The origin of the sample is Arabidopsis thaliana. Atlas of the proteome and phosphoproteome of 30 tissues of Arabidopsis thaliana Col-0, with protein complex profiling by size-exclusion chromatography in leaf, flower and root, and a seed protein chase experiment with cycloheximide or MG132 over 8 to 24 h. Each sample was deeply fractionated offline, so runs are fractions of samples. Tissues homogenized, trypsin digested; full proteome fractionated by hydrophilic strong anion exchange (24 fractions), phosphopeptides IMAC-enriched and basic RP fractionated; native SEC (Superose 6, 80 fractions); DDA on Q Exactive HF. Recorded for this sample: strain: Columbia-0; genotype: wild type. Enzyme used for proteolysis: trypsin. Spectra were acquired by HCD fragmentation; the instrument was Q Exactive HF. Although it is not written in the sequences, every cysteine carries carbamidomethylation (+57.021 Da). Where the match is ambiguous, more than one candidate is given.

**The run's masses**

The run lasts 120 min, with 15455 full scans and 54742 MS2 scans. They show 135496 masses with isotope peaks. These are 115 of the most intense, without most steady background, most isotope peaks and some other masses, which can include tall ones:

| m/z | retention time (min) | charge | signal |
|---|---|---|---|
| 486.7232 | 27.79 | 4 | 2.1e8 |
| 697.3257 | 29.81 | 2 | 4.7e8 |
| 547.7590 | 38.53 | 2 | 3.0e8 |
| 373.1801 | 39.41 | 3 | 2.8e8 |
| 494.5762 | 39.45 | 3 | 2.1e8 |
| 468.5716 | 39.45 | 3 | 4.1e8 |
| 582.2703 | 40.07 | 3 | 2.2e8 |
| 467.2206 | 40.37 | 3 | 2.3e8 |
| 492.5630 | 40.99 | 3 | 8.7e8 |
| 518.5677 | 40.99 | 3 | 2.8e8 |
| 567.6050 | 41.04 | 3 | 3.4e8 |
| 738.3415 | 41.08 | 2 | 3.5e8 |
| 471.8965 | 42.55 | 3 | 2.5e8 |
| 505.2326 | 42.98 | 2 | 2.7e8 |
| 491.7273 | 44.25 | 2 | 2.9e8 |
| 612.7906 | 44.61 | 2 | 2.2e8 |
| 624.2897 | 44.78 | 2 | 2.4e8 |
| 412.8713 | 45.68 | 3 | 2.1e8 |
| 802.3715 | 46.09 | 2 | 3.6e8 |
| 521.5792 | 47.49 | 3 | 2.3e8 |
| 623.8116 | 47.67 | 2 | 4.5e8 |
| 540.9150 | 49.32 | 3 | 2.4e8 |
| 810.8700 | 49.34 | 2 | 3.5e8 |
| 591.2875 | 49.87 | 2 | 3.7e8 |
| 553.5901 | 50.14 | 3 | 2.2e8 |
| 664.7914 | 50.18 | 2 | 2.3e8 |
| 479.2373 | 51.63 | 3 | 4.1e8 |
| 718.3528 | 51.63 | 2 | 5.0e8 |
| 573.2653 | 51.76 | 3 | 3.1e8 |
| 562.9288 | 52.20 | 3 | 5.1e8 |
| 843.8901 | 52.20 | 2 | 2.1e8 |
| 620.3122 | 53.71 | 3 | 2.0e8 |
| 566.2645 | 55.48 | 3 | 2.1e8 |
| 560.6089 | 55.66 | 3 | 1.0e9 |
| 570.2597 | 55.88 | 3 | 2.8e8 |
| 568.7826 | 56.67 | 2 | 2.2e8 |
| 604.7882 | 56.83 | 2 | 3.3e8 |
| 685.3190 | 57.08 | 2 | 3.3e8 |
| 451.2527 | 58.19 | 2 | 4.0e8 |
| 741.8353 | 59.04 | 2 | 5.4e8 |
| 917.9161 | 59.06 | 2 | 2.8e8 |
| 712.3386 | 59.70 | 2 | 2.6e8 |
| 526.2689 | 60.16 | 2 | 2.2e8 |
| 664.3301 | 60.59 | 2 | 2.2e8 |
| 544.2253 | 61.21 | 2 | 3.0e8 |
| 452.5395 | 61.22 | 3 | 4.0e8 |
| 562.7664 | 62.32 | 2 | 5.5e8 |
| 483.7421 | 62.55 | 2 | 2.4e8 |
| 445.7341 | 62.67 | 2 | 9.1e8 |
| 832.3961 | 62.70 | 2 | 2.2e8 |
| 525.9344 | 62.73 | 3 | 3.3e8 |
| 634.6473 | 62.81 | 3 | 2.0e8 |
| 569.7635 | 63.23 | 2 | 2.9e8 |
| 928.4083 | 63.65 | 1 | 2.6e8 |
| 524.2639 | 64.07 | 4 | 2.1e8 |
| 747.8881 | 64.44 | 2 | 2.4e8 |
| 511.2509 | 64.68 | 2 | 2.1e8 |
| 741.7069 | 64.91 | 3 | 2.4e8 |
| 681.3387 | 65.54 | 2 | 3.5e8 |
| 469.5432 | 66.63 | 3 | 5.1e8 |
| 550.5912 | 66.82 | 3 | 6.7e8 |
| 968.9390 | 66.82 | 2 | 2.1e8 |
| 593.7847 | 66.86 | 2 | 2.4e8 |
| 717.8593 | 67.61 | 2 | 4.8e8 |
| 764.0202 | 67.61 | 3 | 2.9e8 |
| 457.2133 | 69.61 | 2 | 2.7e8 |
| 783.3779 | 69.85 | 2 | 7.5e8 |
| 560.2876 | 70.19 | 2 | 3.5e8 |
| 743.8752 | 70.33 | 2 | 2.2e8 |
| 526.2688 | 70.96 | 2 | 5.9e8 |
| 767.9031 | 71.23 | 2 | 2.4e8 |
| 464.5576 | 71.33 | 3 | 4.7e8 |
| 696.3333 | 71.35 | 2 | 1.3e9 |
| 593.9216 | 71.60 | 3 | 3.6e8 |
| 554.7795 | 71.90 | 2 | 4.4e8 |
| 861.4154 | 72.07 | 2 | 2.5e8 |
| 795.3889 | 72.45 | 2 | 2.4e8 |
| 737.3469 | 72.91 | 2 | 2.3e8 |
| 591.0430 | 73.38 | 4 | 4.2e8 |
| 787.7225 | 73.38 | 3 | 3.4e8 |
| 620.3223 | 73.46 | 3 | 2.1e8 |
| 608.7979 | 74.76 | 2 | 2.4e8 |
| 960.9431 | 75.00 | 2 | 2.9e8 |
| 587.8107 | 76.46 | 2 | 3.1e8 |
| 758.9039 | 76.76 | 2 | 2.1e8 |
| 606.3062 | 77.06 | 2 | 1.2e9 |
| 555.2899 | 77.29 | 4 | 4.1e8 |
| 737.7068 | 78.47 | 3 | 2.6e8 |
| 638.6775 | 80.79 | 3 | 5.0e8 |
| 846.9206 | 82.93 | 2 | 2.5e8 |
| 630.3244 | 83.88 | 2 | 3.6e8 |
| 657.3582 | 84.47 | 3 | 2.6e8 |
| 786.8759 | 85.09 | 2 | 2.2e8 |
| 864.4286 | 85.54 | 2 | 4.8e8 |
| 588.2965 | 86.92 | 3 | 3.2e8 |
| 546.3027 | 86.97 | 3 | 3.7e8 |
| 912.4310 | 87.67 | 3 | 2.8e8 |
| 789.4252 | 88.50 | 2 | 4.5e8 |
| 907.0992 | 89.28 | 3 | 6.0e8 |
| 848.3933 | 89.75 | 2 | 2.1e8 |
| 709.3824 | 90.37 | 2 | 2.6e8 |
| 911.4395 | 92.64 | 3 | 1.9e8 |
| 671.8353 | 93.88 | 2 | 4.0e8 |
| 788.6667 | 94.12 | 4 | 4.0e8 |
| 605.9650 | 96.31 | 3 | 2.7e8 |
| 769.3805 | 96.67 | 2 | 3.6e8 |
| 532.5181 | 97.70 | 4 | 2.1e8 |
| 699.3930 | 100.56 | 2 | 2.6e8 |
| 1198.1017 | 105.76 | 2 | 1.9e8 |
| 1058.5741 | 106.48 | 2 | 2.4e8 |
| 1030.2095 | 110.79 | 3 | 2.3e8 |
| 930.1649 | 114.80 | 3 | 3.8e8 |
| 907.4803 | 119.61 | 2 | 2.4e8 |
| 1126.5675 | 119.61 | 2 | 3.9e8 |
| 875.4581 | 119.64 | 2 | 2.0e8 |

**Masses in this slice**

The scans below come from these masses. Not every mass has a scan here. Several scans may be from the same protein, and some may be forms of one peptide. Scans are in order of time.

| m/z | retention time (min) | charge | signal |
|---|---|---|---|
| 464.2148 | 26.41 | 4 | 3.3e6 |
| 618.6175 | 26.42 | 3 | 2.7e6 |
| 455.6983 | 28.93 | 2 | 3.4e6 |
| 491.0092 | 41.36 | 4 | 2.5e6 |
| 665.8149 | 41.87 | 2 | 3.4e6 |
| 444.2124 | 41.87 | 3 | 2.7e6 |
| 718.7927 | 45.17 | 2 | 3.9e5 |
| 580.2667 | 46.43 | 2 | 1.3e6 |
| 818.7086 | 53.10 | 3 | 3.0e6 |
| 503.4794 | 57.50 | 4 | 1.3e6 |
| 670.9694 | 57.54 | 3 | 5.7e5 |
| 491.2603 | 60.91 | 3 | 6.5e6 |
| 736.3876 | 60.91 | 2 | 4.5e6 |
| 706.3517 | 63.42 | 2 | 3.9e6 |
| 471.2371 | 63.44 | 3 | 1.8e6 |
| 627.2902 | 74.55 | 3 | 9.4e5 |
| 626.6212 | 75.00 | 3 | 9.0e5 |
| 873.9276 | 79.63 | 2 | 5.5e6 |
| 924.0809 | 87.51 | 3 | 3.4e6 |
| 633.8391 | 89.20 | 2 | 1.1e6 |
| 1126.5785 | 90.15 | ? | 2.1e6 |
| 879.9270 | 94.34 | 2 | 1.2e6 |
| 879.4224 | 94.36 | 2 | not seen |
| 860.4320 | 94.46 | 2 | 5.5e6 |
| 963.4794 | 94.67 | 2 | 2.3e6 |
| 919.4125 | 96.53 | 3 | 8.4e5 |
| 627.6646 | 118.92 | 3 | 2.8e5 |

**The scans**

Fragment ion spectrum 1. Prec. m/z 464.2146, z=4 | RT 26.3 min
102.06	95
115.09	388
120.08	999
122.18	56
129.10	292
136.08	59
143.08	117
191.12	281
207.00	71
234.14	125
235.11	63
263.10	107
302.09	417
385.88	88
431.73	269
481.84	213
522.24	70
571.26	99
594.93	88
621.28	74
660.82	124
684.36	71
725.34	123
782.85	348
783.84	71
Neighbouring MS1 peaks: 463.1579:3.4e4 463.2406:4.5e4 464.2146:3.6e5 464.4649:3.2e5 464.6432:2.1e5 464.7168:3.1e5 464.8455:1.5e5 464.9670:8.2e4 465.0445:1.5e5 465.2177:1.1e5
Annotated peaks:
234.14  y2
621.28  y5
660.82  y11^2
725.34  y12^2
782.85  y13^2
522.24  y13^3
571.26  y14^3
594.93  y15^3
143.08  b2
129.10  y1-H2O
115.09  a2
235.11  internal FD-CO
263.10  internal FD
102.06  imm E
120.08  imm F
Best candidate: AAFDEAEKKNEEEESK [90%]
From: Calreticulin-2 (CRT2, Q38858)

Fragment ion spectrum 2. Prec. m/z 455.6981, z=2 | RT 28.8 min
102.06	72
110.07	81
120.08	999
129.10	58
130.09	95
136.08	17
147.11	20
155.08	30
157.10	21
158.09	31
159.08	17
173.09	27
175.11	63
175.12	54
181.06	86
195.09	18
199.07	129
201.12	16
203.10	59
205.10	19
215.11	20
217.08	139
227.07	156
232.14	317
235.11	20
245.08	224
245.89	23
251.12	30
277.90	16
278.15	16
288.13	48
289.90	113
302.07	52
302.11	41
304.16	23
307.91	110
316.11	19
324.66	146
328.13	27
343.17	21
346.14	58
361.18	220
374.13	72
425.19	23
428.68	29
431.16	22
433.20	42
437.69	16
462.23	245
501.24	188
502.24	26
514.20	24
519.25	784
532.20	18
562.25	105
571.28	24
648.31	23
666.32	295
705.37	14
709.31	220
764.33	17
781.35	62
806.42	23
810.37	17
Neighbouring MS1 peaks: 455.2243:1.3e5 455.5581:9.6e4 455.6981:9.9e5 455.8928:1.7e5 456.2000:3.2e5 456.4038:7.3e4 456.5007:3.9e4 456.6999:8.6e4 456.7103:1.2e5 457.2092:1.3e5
Annotated peaks:
175.12  y1
232.14  y2
361.18  y3
462.23  y4
519.25  y5
666.32  y6
781.35  y7
245.08  b2
158.09  y1-NH3
215.11  y2-NH3
343.17  y3-H2O
501.24  y5-H2O
251.12  y5-H2O^2
648.31  y6-H2O
324.66  y6-H2O^2
764.33  y7-NH3
227.07  b2-H2O
374.13  b3-H2O
431.16  b4-H2O
532.20  b5-H2O
102.06  a1
217.08  a2
159.08  internal GT
205.10  internal FG
120.08  imm F
Best candidate: EDFGTEGR [99%]
From: Glucose-6-phosphate 1-dehydrogenase 2, chloroplastic (G6PD2, Q9FY99) (or a close relative)

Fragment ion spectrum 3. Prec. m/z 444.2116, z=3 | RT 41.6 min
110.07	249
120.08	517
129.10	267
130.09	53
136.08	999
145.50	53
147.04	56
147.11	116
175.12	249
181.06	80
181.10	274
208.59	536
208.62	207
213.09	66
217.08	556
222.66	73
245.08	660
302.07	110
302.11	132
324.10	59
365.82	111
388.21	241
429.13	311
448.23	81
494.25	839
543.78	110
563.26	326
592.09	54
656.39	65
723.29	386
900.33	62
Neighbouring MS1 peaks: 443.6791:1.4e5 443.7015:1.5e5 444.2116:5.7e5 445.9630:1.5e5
Annotated peaks:
175.12  y1
222.66  y3^2
388.21  y6^2
494.25  y8^2
543.78  y9^2
245.08  b2
217.08  a2
Best candidate: DEVPDESDLRR [99%]
From: DExH-box ATP-dependent RNA helicase DExH11 (SKI2, F4JAA5)

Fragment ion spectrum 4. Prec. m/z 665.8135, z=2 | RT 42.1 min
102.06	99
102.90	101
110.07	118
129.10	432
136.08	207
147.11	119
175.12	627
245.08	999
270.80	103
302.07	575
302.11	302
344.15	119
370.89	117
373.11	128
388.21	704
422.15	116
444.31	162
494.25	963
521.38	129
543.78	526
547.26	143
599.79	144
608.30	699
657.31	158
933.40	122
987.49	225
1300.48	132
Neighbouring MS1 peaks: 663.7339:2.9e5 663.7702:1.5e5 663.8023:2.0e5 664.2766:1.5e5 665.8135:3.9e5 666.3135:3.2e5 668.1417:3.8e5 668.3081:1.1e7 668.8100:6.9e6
Same neutral mass as scan 3, in a different charge state and at about the same time. The peaks in common include that scan's b2, y1, y6^2, y8^2 and y9^2.
Annotated peaks:
175.12  y1
444.31  y3
388.21  y6^2
987.49  y8
494.25  y8^2
543.78  y9^2
608.30  y10^2
245.08  b2
344.15  b3
599.79  y10-NH3^2
657.31  parent-NH3^2
102.06  imm E
Best candidate: DEVPDESDLRR [99%]
From: DExH-box ATP-dependent RNA helicase DExH11 (SKI2, F4JAA5)

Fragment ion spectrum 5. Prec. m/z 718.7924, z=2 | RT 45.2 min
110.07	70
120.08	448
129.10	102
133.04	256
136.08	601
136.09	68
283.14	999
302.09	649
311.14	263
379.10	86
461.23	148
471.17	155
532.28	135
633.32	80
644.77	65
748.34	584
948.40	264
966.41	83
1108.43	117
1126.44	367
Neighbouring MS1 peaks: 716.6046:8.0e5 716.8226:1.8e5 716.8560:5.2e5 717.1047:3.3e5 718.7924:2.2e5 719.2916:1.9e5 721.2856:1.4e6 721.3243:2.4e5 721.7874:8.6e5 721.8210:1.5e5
Annotated peaks: -
Best candidate: unassigned

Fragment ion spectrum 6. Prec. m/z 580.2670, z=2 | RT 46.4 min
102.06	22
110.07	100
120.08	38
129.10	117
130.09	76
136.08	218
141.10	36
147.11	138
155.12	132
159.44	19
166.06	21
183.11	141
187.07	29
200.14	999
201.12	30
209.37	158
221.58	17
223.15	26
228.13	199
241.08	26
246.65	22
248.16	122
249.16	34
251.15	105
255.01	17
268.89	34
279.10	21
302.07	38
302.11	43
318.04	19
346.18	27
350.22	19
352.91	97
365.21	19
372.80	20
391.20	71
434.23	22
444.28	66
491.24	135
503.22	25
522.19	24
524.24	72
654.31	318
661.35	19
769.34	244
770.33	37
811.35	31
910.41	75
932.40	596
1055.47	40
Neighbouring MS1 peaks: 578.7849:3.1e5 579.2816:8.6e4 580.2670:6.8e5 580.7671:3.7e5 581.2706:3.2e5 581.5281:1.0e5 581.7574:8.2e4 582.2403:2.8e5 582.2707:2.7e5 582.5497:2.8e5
Annotated peaks:
147.11  y1
248.16  y2
434.23  y4
491.24  y5
654.31  y6
769.34  y7
932.40  y8
228.13  b2
391.20  b3
129.10  y1-H2O
130.09  y1-NH3
200.14  a2
187.07  internal GE
279.10  internal YD
102.06  imm E
136.08  imm Y
Best candidate: NLYDYGGETK [99%]
From: Pantoate--beta-alanine ligase (At5g48840, Q9FKB3)

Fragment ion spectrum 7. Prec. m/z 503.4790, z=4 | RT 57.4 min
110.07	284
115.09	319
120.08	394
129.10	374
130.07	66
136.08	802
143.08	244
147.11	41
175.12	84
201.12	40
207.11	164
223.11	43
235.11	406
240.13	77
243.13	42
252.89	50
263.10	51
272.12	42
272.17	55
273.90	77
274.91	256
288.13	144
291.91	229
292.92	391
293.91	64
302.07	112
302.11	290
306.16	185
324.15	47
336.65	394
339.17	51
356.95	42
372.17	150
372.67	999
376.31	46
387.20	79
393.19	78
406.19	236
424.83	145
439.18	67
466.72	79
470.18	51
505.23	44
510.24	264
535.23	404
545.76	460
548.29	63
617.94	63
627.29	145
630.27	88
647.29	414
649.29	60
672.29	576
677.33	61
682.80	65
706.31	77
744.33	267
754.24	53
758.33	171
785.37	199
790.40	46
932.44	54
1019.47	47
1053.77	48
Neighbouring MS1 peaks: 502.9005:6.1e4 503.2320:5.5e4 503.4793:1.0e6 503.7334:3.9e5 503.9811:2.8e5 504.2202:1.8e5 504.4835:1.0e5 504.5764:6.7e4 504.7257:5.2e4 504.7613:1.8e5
Annotated peaks:
175.12  y1
406.19  y3
535.23  y4
672.29  y5
336.65  y5^2
785.37  y6
393.19  y6^2
932.44  y7
466.72  y7^2
1019.47  y8
510.24  y8^2
545.76  y9^2
627.29  y10^2
647.29  y16^3
143.08  b2
630.27  b6
758.33  b7
682.80  y11-NH3^2
115.09  a2
207.11  internal YA-CO
235.11  internal YA
110.07  imm H
120.08  imm F
136.08  imm Y
Best candidate: AAEKDDQYASFIHEACR [99%]
From: Peroxisome biogenesis factor 10 (PEX10, Q9SYU4)

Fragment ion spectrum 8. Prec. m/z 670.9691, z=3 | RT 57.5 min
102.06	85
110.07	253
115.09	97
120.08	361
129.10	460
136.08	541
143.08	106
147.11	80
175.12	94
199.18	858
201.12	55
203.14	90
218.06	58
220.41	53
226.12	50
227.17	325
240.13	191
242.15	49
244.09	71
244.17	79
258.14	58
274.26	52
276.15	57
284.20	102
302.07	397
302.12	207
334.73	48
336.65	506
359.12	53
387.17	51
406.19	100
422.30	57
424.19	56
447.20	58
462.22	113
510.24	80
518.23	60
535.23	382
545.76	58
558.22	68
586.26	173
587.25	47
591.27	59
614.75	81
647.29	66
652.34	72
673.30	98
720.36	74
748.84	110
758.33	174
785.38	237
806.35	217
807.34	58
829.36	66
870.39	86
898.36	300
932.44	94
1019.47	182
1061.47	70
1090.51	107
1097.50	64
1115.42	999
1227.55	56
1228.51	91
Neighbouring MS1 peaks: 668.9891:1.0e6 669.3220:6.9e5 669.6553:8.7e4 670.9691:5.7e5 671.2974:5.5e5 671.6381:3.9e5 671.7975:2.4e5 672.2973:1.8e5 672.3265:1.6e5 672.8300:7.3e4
Same neutral mass as scan 7, in a different charge state and at about the same time. Recurring here: scan 7's y4, y5^2, y6, y7, y8, y8^2, y9^2 and y16^3.
Annotated peaks:
175.12  y1
406.19  y3
535.23  y4
336.65  y5^2
785.38  y6
932.44  y7
1019.47  y8
510.24  y8^2
1090.51  y9
545.76  y9^2
748.84  y12^2
806.35  y13^2
870.39  y14^2
647.29  y16^3
143.08  b2
758.33  b7
1061.47  b10-H2O
115.09  a2
359.12  internal DDQ
102.06  imm E
110.07  imm H
120.08  imm F
136.08  imm Y
Best candidate: AAEKDDQYASFIHEACR [99%]
From: Peroxisome biogenesis factor 10 (PEX10, Q9SYU4)

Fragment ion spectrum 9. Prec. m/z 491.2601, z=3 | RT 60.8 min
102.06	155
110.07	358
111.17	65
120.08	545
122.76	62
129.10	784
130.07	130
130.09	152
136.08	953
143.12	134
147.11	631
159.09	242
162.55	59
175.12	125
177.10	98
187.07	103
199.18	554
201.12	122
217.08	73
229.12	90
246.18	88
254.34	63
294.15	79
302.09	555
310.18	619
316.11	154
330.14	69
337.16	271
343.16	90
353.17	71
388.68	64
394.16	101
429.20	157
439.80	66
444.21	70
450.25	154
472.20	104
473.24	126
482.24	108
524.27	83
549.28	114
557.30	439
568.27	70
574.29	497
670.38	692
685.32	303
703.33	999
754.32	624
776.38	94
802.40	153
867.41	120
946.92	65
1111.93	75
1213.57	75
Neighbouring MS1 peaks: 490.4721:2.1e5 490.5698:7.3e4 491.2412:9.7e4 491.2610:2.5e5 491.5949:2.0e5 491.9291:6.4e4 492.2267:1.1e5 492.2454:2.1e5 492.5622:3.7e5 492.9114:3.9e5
Annotated peaks:
147.11  y1
310.18  y2
473.24  y3
574.29  y4
703.33  y5
802.40  y6
557.30  b5
670.38  b6
129.10  y1-H2O
130.09  y1-NH3
685.32  y5-H2O
549.28  y9-H2O^2
1213.57  y10-NH3
187.07  internal DA
201.12  internal VE-CO
229.12  internal VE
316.11  internal DAE
394.16  internal ETY
429.20  internal DAEL
444.21  internal KDAE
102.06  imm E
136.08  imm Y
Best candidate: LKDAELVETYYK [99%]
From: DExH-box ATP-dependent RNA helicase DExH11 (SKI2, F4JAA5)

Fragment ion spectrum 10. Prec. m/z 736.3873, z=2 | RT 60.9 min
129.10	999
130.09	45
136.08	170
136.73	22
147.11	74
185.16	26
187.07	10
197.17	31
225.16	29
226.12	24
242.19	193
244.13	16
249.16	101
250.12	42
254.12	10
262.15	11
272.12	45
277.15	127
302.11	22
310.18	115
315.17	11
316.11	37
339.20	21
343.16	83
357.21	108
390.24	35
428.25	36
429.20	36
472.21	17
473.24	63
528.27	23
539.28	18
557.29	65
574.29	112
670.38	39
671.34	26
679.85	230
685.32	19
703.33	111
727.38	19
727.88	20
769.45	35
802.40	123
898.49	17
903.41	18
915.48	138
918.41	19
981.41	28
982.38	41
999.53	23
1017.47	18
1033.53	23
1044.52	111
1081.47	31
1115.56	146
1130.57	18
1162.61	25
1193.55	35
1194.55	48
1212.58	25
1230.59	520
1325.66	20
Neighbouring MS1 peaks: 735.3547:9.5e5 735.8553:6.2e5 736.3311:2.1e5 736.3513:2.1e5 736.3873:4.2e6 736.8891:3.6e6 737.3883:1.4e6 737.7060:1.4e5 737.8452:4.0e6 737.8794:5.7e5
Same neutral mass as scan 9, in a different charge state and at about the same time. Shared peaks include that scan's b5, b6, y1, y2, y3, y4, y5 and y6.
Annotated peaks:
147.11  y1
310.18  y2
473.24  y3
574.29  y4
703.33  y5
802.40  y6
915.48  y7
1044.52  y8
1115.56  y9
1230.59  y10
679.85  y11^2
242.19  b2
357.21  b3
428.25  b4
557.29  b5
670.38  b6
769.45  b7
898.49  b8
999.53  b9
1162.61  b10
1325.66  b11
129.10  y1-H2O
130.09  y1-NH3
685.32  y5-H2O
1212.58  y10-H2O
225.16  b2-NH3
339.20  b3-H2O
539.28  b5-H2O
727.38  parent-H2O^2
727.88  parent-NH3^2
187.07  internal DA
244.13  internal KD
315.17  internal KDA
316.11  internal DAE
429.20  internal DAEL
136.08  imm Y
Best candidate: LKDAELVETYYK [99%]
From: DExH-box ATP-dependent RNA helicase DExH11 (SKI2, F4JAA5)

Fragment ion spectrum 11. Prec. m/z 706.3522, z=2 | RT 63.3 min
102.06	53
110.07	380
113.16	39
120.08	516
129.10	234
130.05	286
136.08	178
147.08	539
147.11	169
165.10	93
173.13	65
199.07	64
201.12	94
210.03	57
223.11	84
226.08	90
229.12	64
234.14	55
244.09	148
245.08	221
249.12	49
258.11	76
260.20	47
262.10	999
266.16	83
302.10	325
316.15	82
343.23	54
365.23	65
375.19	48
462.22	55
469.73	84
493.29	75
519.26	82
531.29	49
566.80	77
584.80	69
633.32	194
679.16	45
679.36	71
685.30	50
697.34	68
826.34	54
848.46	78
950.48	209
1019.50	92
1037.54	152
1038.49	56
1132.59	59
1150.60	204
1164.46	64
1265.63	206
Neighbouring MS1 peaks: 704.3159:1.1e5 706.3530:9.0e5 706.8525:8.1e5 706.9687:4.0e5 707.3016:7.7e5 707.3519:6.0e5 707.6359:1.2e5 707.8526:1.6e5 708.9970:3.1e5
Annotated peaks:
147.08  y1
262.10  y2
375.19  y3
462.22  y4
266.16  b2
365.23  b3
493.29  b4
679.36  b5
950.48  b8
519.26  b9^2
1150.60  b10
1265.63  b11
633.32  b11^2
130.05  y1-NH3
244.09  y2-H2O
245.08  y2-NH3
1019.50  b9-H2O
1132.59  b10-H2O
566.80  b10-H2O^2
697.34  parent-H2O^2
173.13  internal SI-CO
201.12  internal SI
229.12  internal ID
316.15  internal SID
110.07  imm H
Best candidate: HKVQWGDVSIDQ [99%]
From: Glucose-6-phosphate 1-dehydrogenase 2, chloroplastic (G6PD2, Q9FY99)

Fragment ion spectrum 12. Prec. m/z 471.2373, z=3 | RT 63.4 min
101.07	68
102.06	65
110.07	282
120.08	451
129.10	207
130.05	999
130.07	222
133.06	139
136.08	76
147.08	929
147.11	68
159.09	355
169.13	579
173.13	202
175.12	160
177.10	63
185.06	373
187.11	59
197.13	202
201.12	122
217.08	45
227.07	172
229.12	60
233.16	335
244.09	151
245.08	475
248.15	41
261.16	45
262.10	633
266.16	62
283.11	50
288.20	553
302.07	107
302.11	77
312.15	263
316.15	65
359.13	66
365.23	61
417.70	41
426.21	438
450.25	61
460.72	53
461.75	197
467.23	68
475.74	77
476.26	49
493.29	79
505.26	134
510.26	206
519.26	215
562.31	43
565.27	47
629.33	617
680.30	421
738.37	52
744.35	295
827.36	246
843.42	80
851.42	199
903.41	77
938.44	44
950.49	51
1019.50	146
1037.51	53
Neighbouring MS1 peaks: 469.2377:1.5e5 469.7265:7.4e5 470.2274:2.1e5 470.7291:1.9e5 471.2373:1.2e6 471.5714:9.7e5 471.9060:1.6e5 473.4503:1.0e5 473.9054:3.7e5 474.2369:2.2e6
Same neutral mass as scan 11, in a different charge state and at about the same time. The peaks in common include that scan's b2, b3, b4, b8, b9^2, y1 and y2.
Annotated peaks:
147.08  y1
262.10  y2
266.16  b2
365.23  b3
493.29  b4
851.42  b7
426.21  b7^2
950.49  b8
475.74  b8^2
1037.51  b9
519.26  b9^2
130.05  y1-NH3
244.09  y2-H2O
245.08  y2-NH3
248.15  b2-H2O
476.26  b4-NH3
417.70  b7-NH3^2
467.23  b8-NH3^2
1019.50  b9-H2O
510.26  b9-H2O^2
173.13  internal SI-CO
187.11  internal VS
201.12  internal SI
229.12  internal ID
316.15  internal SID
359.13  internal WGD
101.07  imm Q
110.07  imm H
159.09  imm W
Best candidate: HKVQWGDVSIDQ [99%]
From: Glucose-6-phosphate 1-dehydrogenase 2, chloroplastic (G6PD2, Q9FY99)

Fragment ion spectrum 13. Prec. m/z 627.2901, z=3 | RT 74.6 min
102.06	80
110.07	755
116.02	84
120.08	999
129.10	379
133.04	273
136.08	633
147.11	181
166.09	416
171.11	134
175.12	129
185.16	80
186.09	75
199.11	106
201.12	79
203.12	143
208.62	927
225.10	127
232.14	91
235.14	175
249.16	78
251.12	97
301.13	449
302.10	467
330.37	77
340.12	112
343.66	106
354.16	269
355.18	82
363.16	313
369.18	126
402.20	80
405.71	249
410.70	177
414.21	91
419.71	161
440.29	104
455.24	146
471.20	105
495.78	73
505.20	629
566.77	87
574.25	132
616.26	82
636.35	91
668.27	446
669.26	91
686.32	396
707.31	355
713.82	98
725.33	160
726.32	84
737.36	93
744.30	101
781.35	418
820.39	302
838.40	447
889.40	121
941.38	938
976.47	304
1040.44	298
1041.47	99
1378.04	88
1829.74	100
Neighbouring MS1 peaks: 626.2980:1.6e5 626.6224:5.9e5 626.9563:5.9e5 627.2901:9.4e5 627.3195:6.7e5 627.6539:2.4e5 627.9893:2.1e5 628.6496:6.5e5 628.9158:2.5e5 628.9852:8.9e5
Annotated peaks:
166.09  y1
505.20  y4
668.27  y5
781.35  y6
941.38  y7
471.20  y7^2
1040.44  y8
199.11  b2
363.16  b7^2
838.40  b8
419.71  b8^2
707.31  b7-H2O
354.16  b7-H2O^2
820.39  b8-H2O
410.70  b8-H2O^2
171.11  a2
201.12  internal SL
225.10  internal HS
301.13  internal YH
340.12  internal HSD
414.21  internal LYH
574.25  internal CLYH
110.07  imm H
120.08  imm F
133.04  imm C(cam)
136.08  imm Y
Best candidate: TPNTHSSLVCLYHSDF via the M+2 peak [99%]
From: Peroxisome biogenesis factor 10 (PEX10, Q9SYU4)

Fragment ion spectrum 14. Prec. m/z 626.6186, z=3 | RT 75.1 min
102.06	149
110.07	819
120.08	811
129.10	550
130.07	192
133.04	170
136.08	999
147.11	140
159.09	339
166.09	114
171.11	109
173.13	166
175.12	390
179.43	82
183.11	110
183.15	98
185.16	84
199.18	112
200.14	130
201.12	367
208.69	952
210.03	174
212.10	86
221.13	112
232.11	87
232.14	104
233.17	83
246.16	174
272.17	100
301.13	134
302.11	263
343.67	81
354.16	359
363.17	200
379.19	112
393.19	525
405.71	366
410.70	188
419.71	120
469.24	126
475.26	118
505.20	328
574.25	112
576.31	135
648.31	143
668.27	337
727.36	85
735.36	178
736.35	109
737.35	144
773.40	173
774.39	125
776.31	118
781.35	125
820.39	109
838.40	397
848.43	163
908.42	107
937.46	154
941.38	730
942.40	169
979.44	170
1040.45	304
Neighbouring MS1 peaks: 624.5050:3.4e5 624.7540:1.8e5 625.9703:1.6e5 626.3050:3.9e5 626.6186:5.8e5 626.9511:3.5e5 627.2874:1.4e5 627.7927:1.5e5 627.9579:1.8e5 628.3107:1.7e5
Annotated peaks:
166.09  y1
505.20  y4
668.27  y5
781.35  y6
941.38  y7
1040.45  y8
363.17  b7^2
838.40  b8
419.71  b8^2
937.46  b9
469.24  b9^2
354.16  b7-H2O^2
820.39  b8-H2O
410.70  b8-H2O^2
171.11  a2
173.13  internal SL-CO
183.11  internal SL-H2O
201.12  internal SL
212.10  internal PN
301.13  internal YH
574.25  internal CLYH
110.07  imm H
120.08  imm F
133.04  imm C(cam)
136.08  imm Y
Best candidate: TPNTHSSLVCLYHSDF [90%]
From: Peroxisome biogenesis factor 10 (PEX10, Q9SYU4)

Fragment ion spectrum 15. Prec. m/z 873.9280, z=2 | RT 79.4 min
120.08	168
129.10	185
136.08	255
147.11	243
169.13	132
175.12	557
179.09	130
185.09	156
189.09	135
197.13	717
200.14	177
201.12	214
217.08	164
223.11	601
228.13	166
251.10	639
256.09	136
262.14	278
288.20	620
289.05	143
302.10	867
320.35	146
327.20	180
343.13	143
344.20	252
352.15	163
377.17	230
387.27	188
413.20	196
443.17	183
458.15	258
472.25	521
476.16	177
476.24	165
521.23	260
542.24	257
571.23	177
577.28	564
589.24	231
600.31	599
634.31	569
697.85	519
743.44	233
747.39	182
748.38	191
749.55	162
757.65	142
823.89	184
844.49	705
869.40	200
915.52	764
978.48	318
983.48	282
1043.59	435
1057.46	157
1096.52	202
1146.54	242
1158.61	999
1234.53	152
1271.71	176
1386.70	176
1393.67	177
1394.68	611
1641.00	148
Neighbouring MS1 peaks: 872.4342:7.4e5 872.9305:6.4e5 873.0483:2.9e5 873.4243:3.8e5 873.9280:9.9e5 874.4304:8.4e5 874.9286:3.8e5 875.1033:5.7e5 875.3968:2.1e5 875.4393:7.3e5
Annotated peaks:
175.12  y1
288.20  y2
387.27  y3
743.44  y6
844.49  y7
915.52  y8
1043.59  y9
1158.61  y10
1271.71  y11
1386.70  y12
217.08  b2
476.16  b5
589.24  b6
256.09  b3-H2O
343.13  b4-H2O
458.15  b5-H2O
571.23  b6-H2O
189.09  a2
Best candidate: N[Deamidated]TGSDLDQATNELVIR [98%]
From: Glucose-6-phosphate 1-dehydrogenase 2, chloroplastic (G6PD2, Q9FY99)

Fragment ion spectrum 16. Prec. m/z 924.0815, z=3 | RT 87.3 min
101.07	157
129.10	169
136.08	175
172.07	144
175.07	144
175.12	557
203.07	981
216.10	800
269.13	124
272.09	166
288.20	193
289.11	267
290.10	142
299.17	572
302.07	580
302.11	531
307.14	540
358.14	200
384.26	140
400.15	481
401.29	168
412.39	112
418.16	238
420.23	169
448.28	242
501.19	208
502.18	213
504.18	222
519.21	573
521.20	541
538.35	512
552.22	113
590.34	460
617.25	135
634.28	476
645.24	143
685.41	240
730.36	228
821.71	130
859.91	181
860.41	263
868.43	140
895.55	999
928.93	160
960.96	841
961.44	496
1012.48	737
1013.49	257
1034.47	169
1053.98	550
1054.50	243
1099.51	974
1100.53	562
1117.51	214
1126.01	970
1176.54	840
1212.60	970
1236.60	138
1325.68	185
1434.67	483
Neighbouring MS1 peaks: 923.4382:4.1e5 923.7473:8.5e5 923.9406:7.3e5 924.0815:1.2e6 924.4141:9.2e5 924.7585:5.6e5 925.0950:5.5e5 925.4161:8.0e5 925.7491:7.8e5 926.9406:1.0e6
Annotated peaks:
175.12  y1
288.20  y2
401.29  y3
538.35  y4
685.41  y5
895.55  y7
448.28  y7^2
730.36  y12^2
859.91  y15^2
960.96  y17^2
1053.98  y19^2
1126.01  y21^2
1176.54  y22^2
203.07  b2
290.10  b3
418.16  b4
519.21  b5
384.26  y3-NH3
928.93  y17-CH4SO^2
1117.51  y21-NH3^2
272.09  b3-H2O
400.15  b4-H2O
501.19  b5-H2O
502.18  b5-NH3
645.24  b7-H2O
175.07  a2
216.10  internal SQ
101.07  imm Q
860.41  y15^2+i
Best candidate: SDSQTGSSVSDGSDQSSM[Oxidation]DPIFHLLR via the M+1 peak [90%]
Probable co-eluting peptide: GNADYILSGSYDGLICK (2+), giving b2 172.07, y2 307.14, b4 358.14, y3 420.23, b5 521.20, y5 590.34, b6 634.28, y9 1012.48, y10 1099.51, y11 1212.60, y12 1325.68

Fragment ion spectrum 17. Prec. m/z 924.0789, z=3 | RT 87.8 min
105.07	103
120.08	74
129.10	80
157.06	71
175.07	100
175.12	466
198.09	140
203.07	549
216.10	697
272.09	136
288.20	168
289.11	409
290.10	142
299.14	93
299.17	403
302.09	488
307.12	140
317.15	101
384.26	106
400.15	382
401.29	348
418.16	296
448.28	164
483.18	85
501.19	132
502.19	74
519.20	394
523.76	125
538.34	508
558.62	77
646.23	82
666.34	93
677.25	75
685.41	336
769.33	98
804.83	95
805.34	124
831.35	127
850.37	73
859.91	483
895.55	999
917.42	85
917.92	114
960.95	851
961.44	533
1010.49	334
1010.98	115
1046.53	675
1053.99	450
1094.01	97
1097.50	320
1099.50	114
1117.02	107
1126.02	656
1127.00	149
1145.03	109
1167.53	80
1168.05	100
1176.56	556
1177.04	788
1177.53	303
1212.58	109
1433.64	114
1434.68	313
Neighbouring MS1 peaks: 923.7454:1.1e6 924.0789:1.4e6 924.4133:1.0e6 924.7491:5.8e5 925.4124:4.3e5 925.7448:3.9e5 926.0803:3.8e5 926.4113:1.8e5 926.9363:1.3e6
Annotated peaks:
175.12  y1
288.20  y2
401.29  y3
538.34  y4
685.41  y5
895.55  y7
448.28  y7^2
666.34  y11^2
859.91  y15^2
917.42  y16^2
960.95  y17^2
1053.99  y19^2
1097.50  y20^2
1126.02  y21^2
203.07  b2
290.10  b3
418.16  b4
519.20  b5
384.26  y3-NH3
1117.02  y21-H2O^2
1167.53  y22-H2O^2
272.09  b3-H2O
400.15  b4-H2O
501.19  b5-H2O
646.23  b7-NH3
831.35  b9-H2O
175.07  a2
198.09  internal SQ-H2O
216.10  internal SQ
299.14  internal SQT-H2O
317.15  internal SQT
120.08  imm F
917.92  y16^2+i
Best candidate: SDSQTGSSVSDGSDQSSM[Oxidation]DPIFHLLR via the M+1 peak [90%]

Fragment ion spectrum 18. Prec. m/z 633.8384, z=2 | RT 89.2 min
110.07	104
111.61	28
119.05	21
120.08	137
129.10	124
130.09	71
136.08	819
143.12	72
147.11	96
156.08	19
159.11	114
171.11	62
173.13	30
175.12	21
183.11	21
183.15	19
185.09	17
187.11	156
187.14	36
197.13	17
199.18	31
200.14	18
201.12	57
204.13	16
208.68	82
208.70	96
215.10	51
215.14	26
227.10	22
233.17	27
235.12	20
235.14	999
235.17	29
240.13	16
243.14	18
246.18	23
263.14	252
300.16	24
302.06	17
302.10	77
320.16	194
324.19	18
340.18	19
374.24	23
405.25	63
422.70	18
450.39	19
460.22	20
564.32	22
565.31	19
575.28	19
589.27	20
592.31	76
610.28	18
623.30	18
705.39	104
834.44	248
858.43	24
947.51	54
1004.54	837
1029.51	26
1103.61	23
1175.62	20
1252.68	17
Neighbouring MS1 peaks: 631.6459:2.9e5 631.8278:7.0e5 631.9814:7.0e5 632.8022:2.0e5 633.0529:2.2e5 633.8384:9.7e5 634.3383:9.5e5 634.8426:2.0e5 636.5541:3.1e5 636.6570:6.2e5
Annotated peaks:
147.11  y1
246.18  y2
374.24  y3
592.31  y4
705.39  y5
834.44  y6
947.51  y7
1004.54  y8
1103.61  y9
263.14  b2
320.16  b3
129.10  y1-H2O
130.09  y1-NH3
575.28  y4-NH3
235.14  a2
143.12  internal GL-CO
171.11  internal GL
215.14  internal LE-CO
243.14  internal LE
300.16  internal GLE
460.22  internal LW[Dioxidation]Q
136.08  imm Y
Best candidate: YVGLELW[Dioxidation]QVK [90%]
From: Calreticulin-2 (CRT2, Q38858)

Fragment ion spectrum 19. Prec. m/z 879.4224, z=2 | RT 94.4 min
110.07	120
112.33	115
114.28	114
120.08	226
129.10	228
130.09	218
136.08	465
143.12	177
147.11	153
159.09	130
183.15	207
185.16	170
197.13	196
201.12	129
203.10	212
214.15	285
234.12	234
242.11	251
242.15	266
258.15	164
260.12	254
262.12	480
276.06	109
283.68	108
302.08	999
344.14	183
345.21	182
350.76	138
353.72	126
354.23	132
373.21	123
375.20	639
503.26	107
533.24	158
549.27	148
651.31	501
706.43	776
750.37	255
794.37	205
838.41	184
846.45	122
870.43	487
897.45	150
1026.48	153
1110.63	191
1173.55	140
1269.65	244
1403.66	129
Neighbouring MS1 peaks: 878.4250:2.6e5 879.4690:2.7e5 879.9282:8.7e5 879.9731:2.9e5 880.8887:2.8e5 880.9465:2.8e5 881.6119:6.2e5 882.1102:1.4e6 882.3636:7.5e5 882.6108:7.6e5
Annotated peaks:
147.11  y1
651.31  y5
750.37  y6
897.45  y7
1026.48  y8
1173.55  y9
242.15  b2
129.10  y1-H2O
130.09  y1-NH3
258.15  y2-NH3
533.24  y4-NH3
214.15  a2
870.43  parent-H2O^2
344.14  internal LDD
120.08  imm F
Best candidate: QLLDDFEFVTQM[Oxidation]QK [99%]
From: Protein MRG2 (MRG2, Q4V3E2)

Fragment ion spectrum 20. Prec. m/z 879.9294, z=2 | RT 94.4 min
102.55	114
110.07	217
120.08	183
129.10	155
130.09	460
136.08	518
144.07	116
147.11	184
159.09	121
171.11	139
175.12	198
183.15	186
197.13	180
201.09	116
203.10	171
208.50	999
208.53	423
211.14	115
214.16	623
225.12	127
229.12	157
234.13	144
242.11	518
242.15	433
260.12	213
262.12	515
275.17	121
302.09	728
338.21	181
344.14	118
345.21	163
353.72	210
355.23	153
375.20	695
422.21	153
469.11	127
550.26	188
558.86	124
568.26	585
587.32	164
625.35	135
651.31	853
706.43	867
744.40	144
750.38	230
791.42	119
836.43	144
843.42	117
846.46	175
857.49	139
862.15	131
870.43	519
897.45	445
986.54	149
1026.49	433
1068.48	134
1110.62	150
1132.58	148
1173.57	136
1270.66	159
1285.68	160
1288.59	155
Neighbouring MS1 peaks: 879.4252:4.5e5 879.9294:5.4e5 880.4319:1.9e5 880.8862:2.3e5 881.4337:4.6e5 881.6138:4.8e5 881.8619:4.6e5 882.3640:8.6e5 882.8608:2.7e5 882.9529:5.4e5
Annotated peaks:
147.11  y1
275.17  y2
422.21  y3
550.26  y4
651.31  y5
750.38  y6
897.45  y7
1026.49  y8
1173.57  y9
1288.59  y10
242.15  b2
355.23  b3
129.10  y1-H2O
130.09  y1-NH3
225.12  b2-NH3
338.21  b3-NH3
568.26  b5-NH3
214.16  a2
120.08  imm F
Best candidate: QLLDDFEFVTQM[Oxidation]QK via the M+1 peak [99%]
From: Protein MRG2 (MRG2, Q4V3E2)

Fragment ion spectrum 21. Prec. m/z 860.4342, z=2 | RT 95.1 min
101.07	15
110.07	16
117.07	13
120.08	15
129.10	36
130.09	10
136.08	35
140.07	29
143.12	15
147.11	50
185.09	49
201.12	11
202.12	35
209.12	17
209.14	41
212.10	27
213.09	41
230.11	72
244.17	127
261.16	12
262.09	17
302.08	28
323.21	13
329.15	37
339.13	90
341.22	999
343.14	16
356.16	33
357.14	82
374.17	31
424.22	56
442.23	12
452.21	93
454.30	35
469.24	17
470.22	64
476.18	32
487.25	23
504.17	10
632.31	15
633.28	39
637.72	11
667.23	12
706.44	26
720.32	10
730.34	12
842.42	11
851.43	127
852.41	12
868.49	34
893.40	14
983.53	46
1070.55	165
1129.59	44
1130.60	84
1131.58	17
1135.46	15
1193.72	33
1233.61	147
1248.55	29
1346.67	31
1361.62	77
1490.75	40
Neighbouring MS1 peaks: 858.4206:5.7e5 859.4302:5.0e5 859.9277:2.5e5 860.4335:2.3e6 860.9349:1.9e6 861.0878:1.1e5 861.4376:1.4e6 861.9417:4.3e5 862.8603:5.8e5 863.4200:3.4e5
Annotated peaks:
147.11  y1
244.17  y2
341.22  y3
454.30  y4
868.49  y7
983.53  y8
1070.55  y9
1233.61  y10
1490.75  y13
230.11  b2
374.17  b4
487.25  b5
129.10  y1-H2O
130.09  y1-NH3
323.21  y3-H2O
212.10  b2-H2O
213.09  b2-NH3
356.16  b4-H2O
357.14  b4-NH3
469.24  b5-H2O
470.22  b5-NH3
632.31  b6-H2O
633.28  b6-NH3
720.32  b7-NH3
1135.46  b10-H2O
1248.55  b11-H2O
1361.62  b12-H2O
101.07  a1
202.12  a2
851.43  parent-H2O^2
201.12  internal SL
504.17  internal SDWD
136.08  imm Y
Best candidate: QTGSLYSDWDLLPPK [99%]
From: Calreticulin-2 (CRT2, Q38858)

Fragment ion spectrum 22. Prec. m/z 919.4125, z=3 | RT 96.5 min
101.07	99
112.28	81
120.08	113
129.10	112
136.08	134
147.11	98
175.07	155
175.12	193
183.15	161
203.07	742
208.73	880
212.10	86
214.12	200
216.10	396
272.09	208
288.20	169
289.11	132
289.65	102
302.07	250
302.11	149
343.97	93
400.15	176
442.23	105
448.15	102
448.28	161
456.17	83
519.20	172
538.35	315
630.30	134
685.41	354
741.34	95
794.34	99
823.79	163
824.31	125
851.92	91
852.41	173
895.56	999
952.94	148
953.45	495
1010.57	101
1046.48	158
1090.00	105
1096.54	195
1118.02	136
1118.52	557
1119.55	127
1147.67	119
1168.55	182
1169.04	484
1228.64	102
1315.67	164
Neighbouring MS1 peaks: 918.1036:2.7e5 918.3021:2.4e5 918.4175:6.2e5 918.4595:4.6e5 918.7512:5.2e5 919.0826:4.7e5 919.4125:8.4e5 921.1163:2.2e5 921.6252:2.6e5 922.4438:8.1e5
Annotated peaks:
175.12  y1
288.20  y2
538.35  y4
685.41  y5
895.56  y7
448.28  y7^2
1010.57  y8
1228.64  y10
1315.67  y11
852.41  y15^2
953.45  y17^2
1046.48  y19^2
1090.00  y20^2
1118.52  y21^2
1169.04  y22^2
203.07  b2
519.20  b5
272.09  b3-H2O
400.15  b4-H2O
175.07  a2
216.10  internal SQ
101.07  imm Q
120.08  imm F
Best candidate: SDSQTGSSVSDGSDESSMDPIFHLLR via the M+2 peak [99%]
From: hypothetical protein (AT9943_LOCUS7123, A0A7G2E7E7)

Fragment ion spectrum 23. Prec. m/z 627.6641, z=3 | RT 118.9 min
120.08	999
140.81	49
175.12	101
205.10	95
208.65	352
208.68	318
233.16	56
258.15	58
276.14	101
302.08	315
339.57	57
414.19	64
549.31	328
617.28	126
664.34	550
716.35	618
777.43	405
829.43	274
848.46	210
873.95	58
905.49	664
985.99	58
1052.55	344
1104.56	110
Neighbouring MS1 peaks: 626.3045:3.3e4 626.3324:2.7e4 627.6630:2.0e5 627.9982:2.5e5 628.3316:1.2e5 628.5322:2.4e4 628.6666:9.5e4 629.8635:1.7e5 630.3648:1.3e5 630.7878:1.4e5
Annotated peaks:
175.12  y1
549.31  y4
664.34  y5
777.43  y6
848.46  y7
905.49  y8
1052.55  y9
258.15  b2
617.28  b5
716.35  b6
829.43  b7
1104.56  b10
205.10  internal FG
276.14  internal FGA
120.08  imm F
Best candidate: KETEEVIFGALDNLFR [99%]
From: 3-ketoacyl-CoA synthase 8 (KCS8, Q4V3C9)

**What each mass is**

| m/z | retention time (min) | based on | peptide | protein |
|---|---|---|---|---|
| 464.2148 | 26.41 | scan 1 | AAFDEAEKKNEEEESK | CRT2 |
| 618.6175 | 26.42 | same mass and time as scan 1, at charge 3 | AAFDEAEKKNEEEESK | CRT2 |
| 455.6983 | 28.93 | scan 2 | EDFGTEGR | G6PD2 (or a close relative) |
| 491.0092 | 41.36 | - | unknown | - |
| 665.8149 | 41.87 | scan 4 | DEVPDESDLRR | SKI2 |
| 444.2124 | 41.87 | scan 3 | DEVPDESDLRR | SKI2 |
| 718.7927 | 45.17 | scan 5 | unknown | - |
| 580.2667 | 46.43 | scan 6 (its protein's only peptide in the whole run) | NLYDYGGETK | At5g48840 (rests on one peptide) |
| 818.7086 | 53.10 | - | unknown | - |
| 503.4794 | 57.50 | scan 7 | AAEKDDQYASFIHEACR | PEX10 |
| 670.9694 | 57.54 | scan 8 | AAEKDDQYASFIHEACR | PEX10 |
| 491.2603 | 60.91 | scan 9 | LKDAELVETYYK | SKI2 |
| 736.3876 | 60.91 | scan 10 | LKDAELVETYYK | SKI2 |
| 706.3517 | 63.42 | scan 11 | HKVQWGDVSIDQ | G6PD2 |
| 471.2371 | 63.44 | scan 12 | HKVQWGDVSIDQ | G6PD2 |
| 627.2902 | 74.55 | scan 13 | TPNTHSSLVCLYHSDF via the M+2 peak | PEX10 |
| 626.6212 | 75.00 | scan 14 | TPNTHSSLVCLYHSDF | PEX10 |
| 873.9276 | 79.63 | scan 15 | N[Deamidated]TGSDLDQATNELVIR | G6PD2 |
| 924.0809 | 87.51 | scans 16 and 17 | SDSQTGSSVSDGSDQSSM[Oxidation]DPIFHLLR via the M+1 peak | - |
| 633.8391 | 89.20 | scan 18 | YVGLELW[Dioxidation]QVK | CRT2 |
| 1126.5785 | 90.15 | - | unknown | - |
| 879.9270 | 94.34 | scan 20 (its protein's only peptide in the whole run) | QLLDDFEFVTQM[Oxidation]QK via the M+1 peak | MRG2 (rests on one peptide) |
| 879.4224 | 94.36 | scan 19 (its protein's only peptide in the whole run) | QLLDDFEFVTQM[Oxidation]QK | MRG2 (rests on one peptide) |
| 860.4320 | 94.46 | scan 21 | QTGSLYSDWDLLPPK | CRT2 |
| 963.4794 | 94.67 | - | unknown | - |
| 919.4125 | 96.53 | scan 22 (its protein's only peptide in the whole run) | SDSQTGSSVSDGSDESSMDPIFHLLR via the M+2 peak | hypothetical protein (A0A7G2E7E7) (rests on one peptide) |
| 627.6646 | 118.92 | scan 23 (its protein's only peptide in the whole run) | KETEEVIFGALDNLFR | KCS8 (rests on one peptide) |

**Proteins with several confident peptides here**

- Scans 1, 18 and 21: 3 peptides of Calreticulin-2 (CRT2, Q38858). These scans cover residues 195-209, 317-326 and 360-375 of its 424 residues.
- Scans 2, 11, 12 and 15: 3 peptides of Glucose-6-phosphate 1-dehydrogenase 2, chloroplastic (G6PD2, Q9FY99). These scans cover residues 321-328, 465-480 and 585-596 of its 596 residues. 1 of the peptides could also come from a close relative.
- Scans 3, 4, 9 and 10: 2 peptides of DExH-box ATP-dependent RNA helicase DExH11 (SKI2, F4JAA5). These scans cover residues 804-814 and 1087-1098 of its 1347 residues.
- Scans 7, 8, 13 and 14: 2 peptides of Peroxisome biogenesis factor 10 (PEX10, Q9SYU4). These scans cover residues 37-53 and 366-381 of its 381 residues.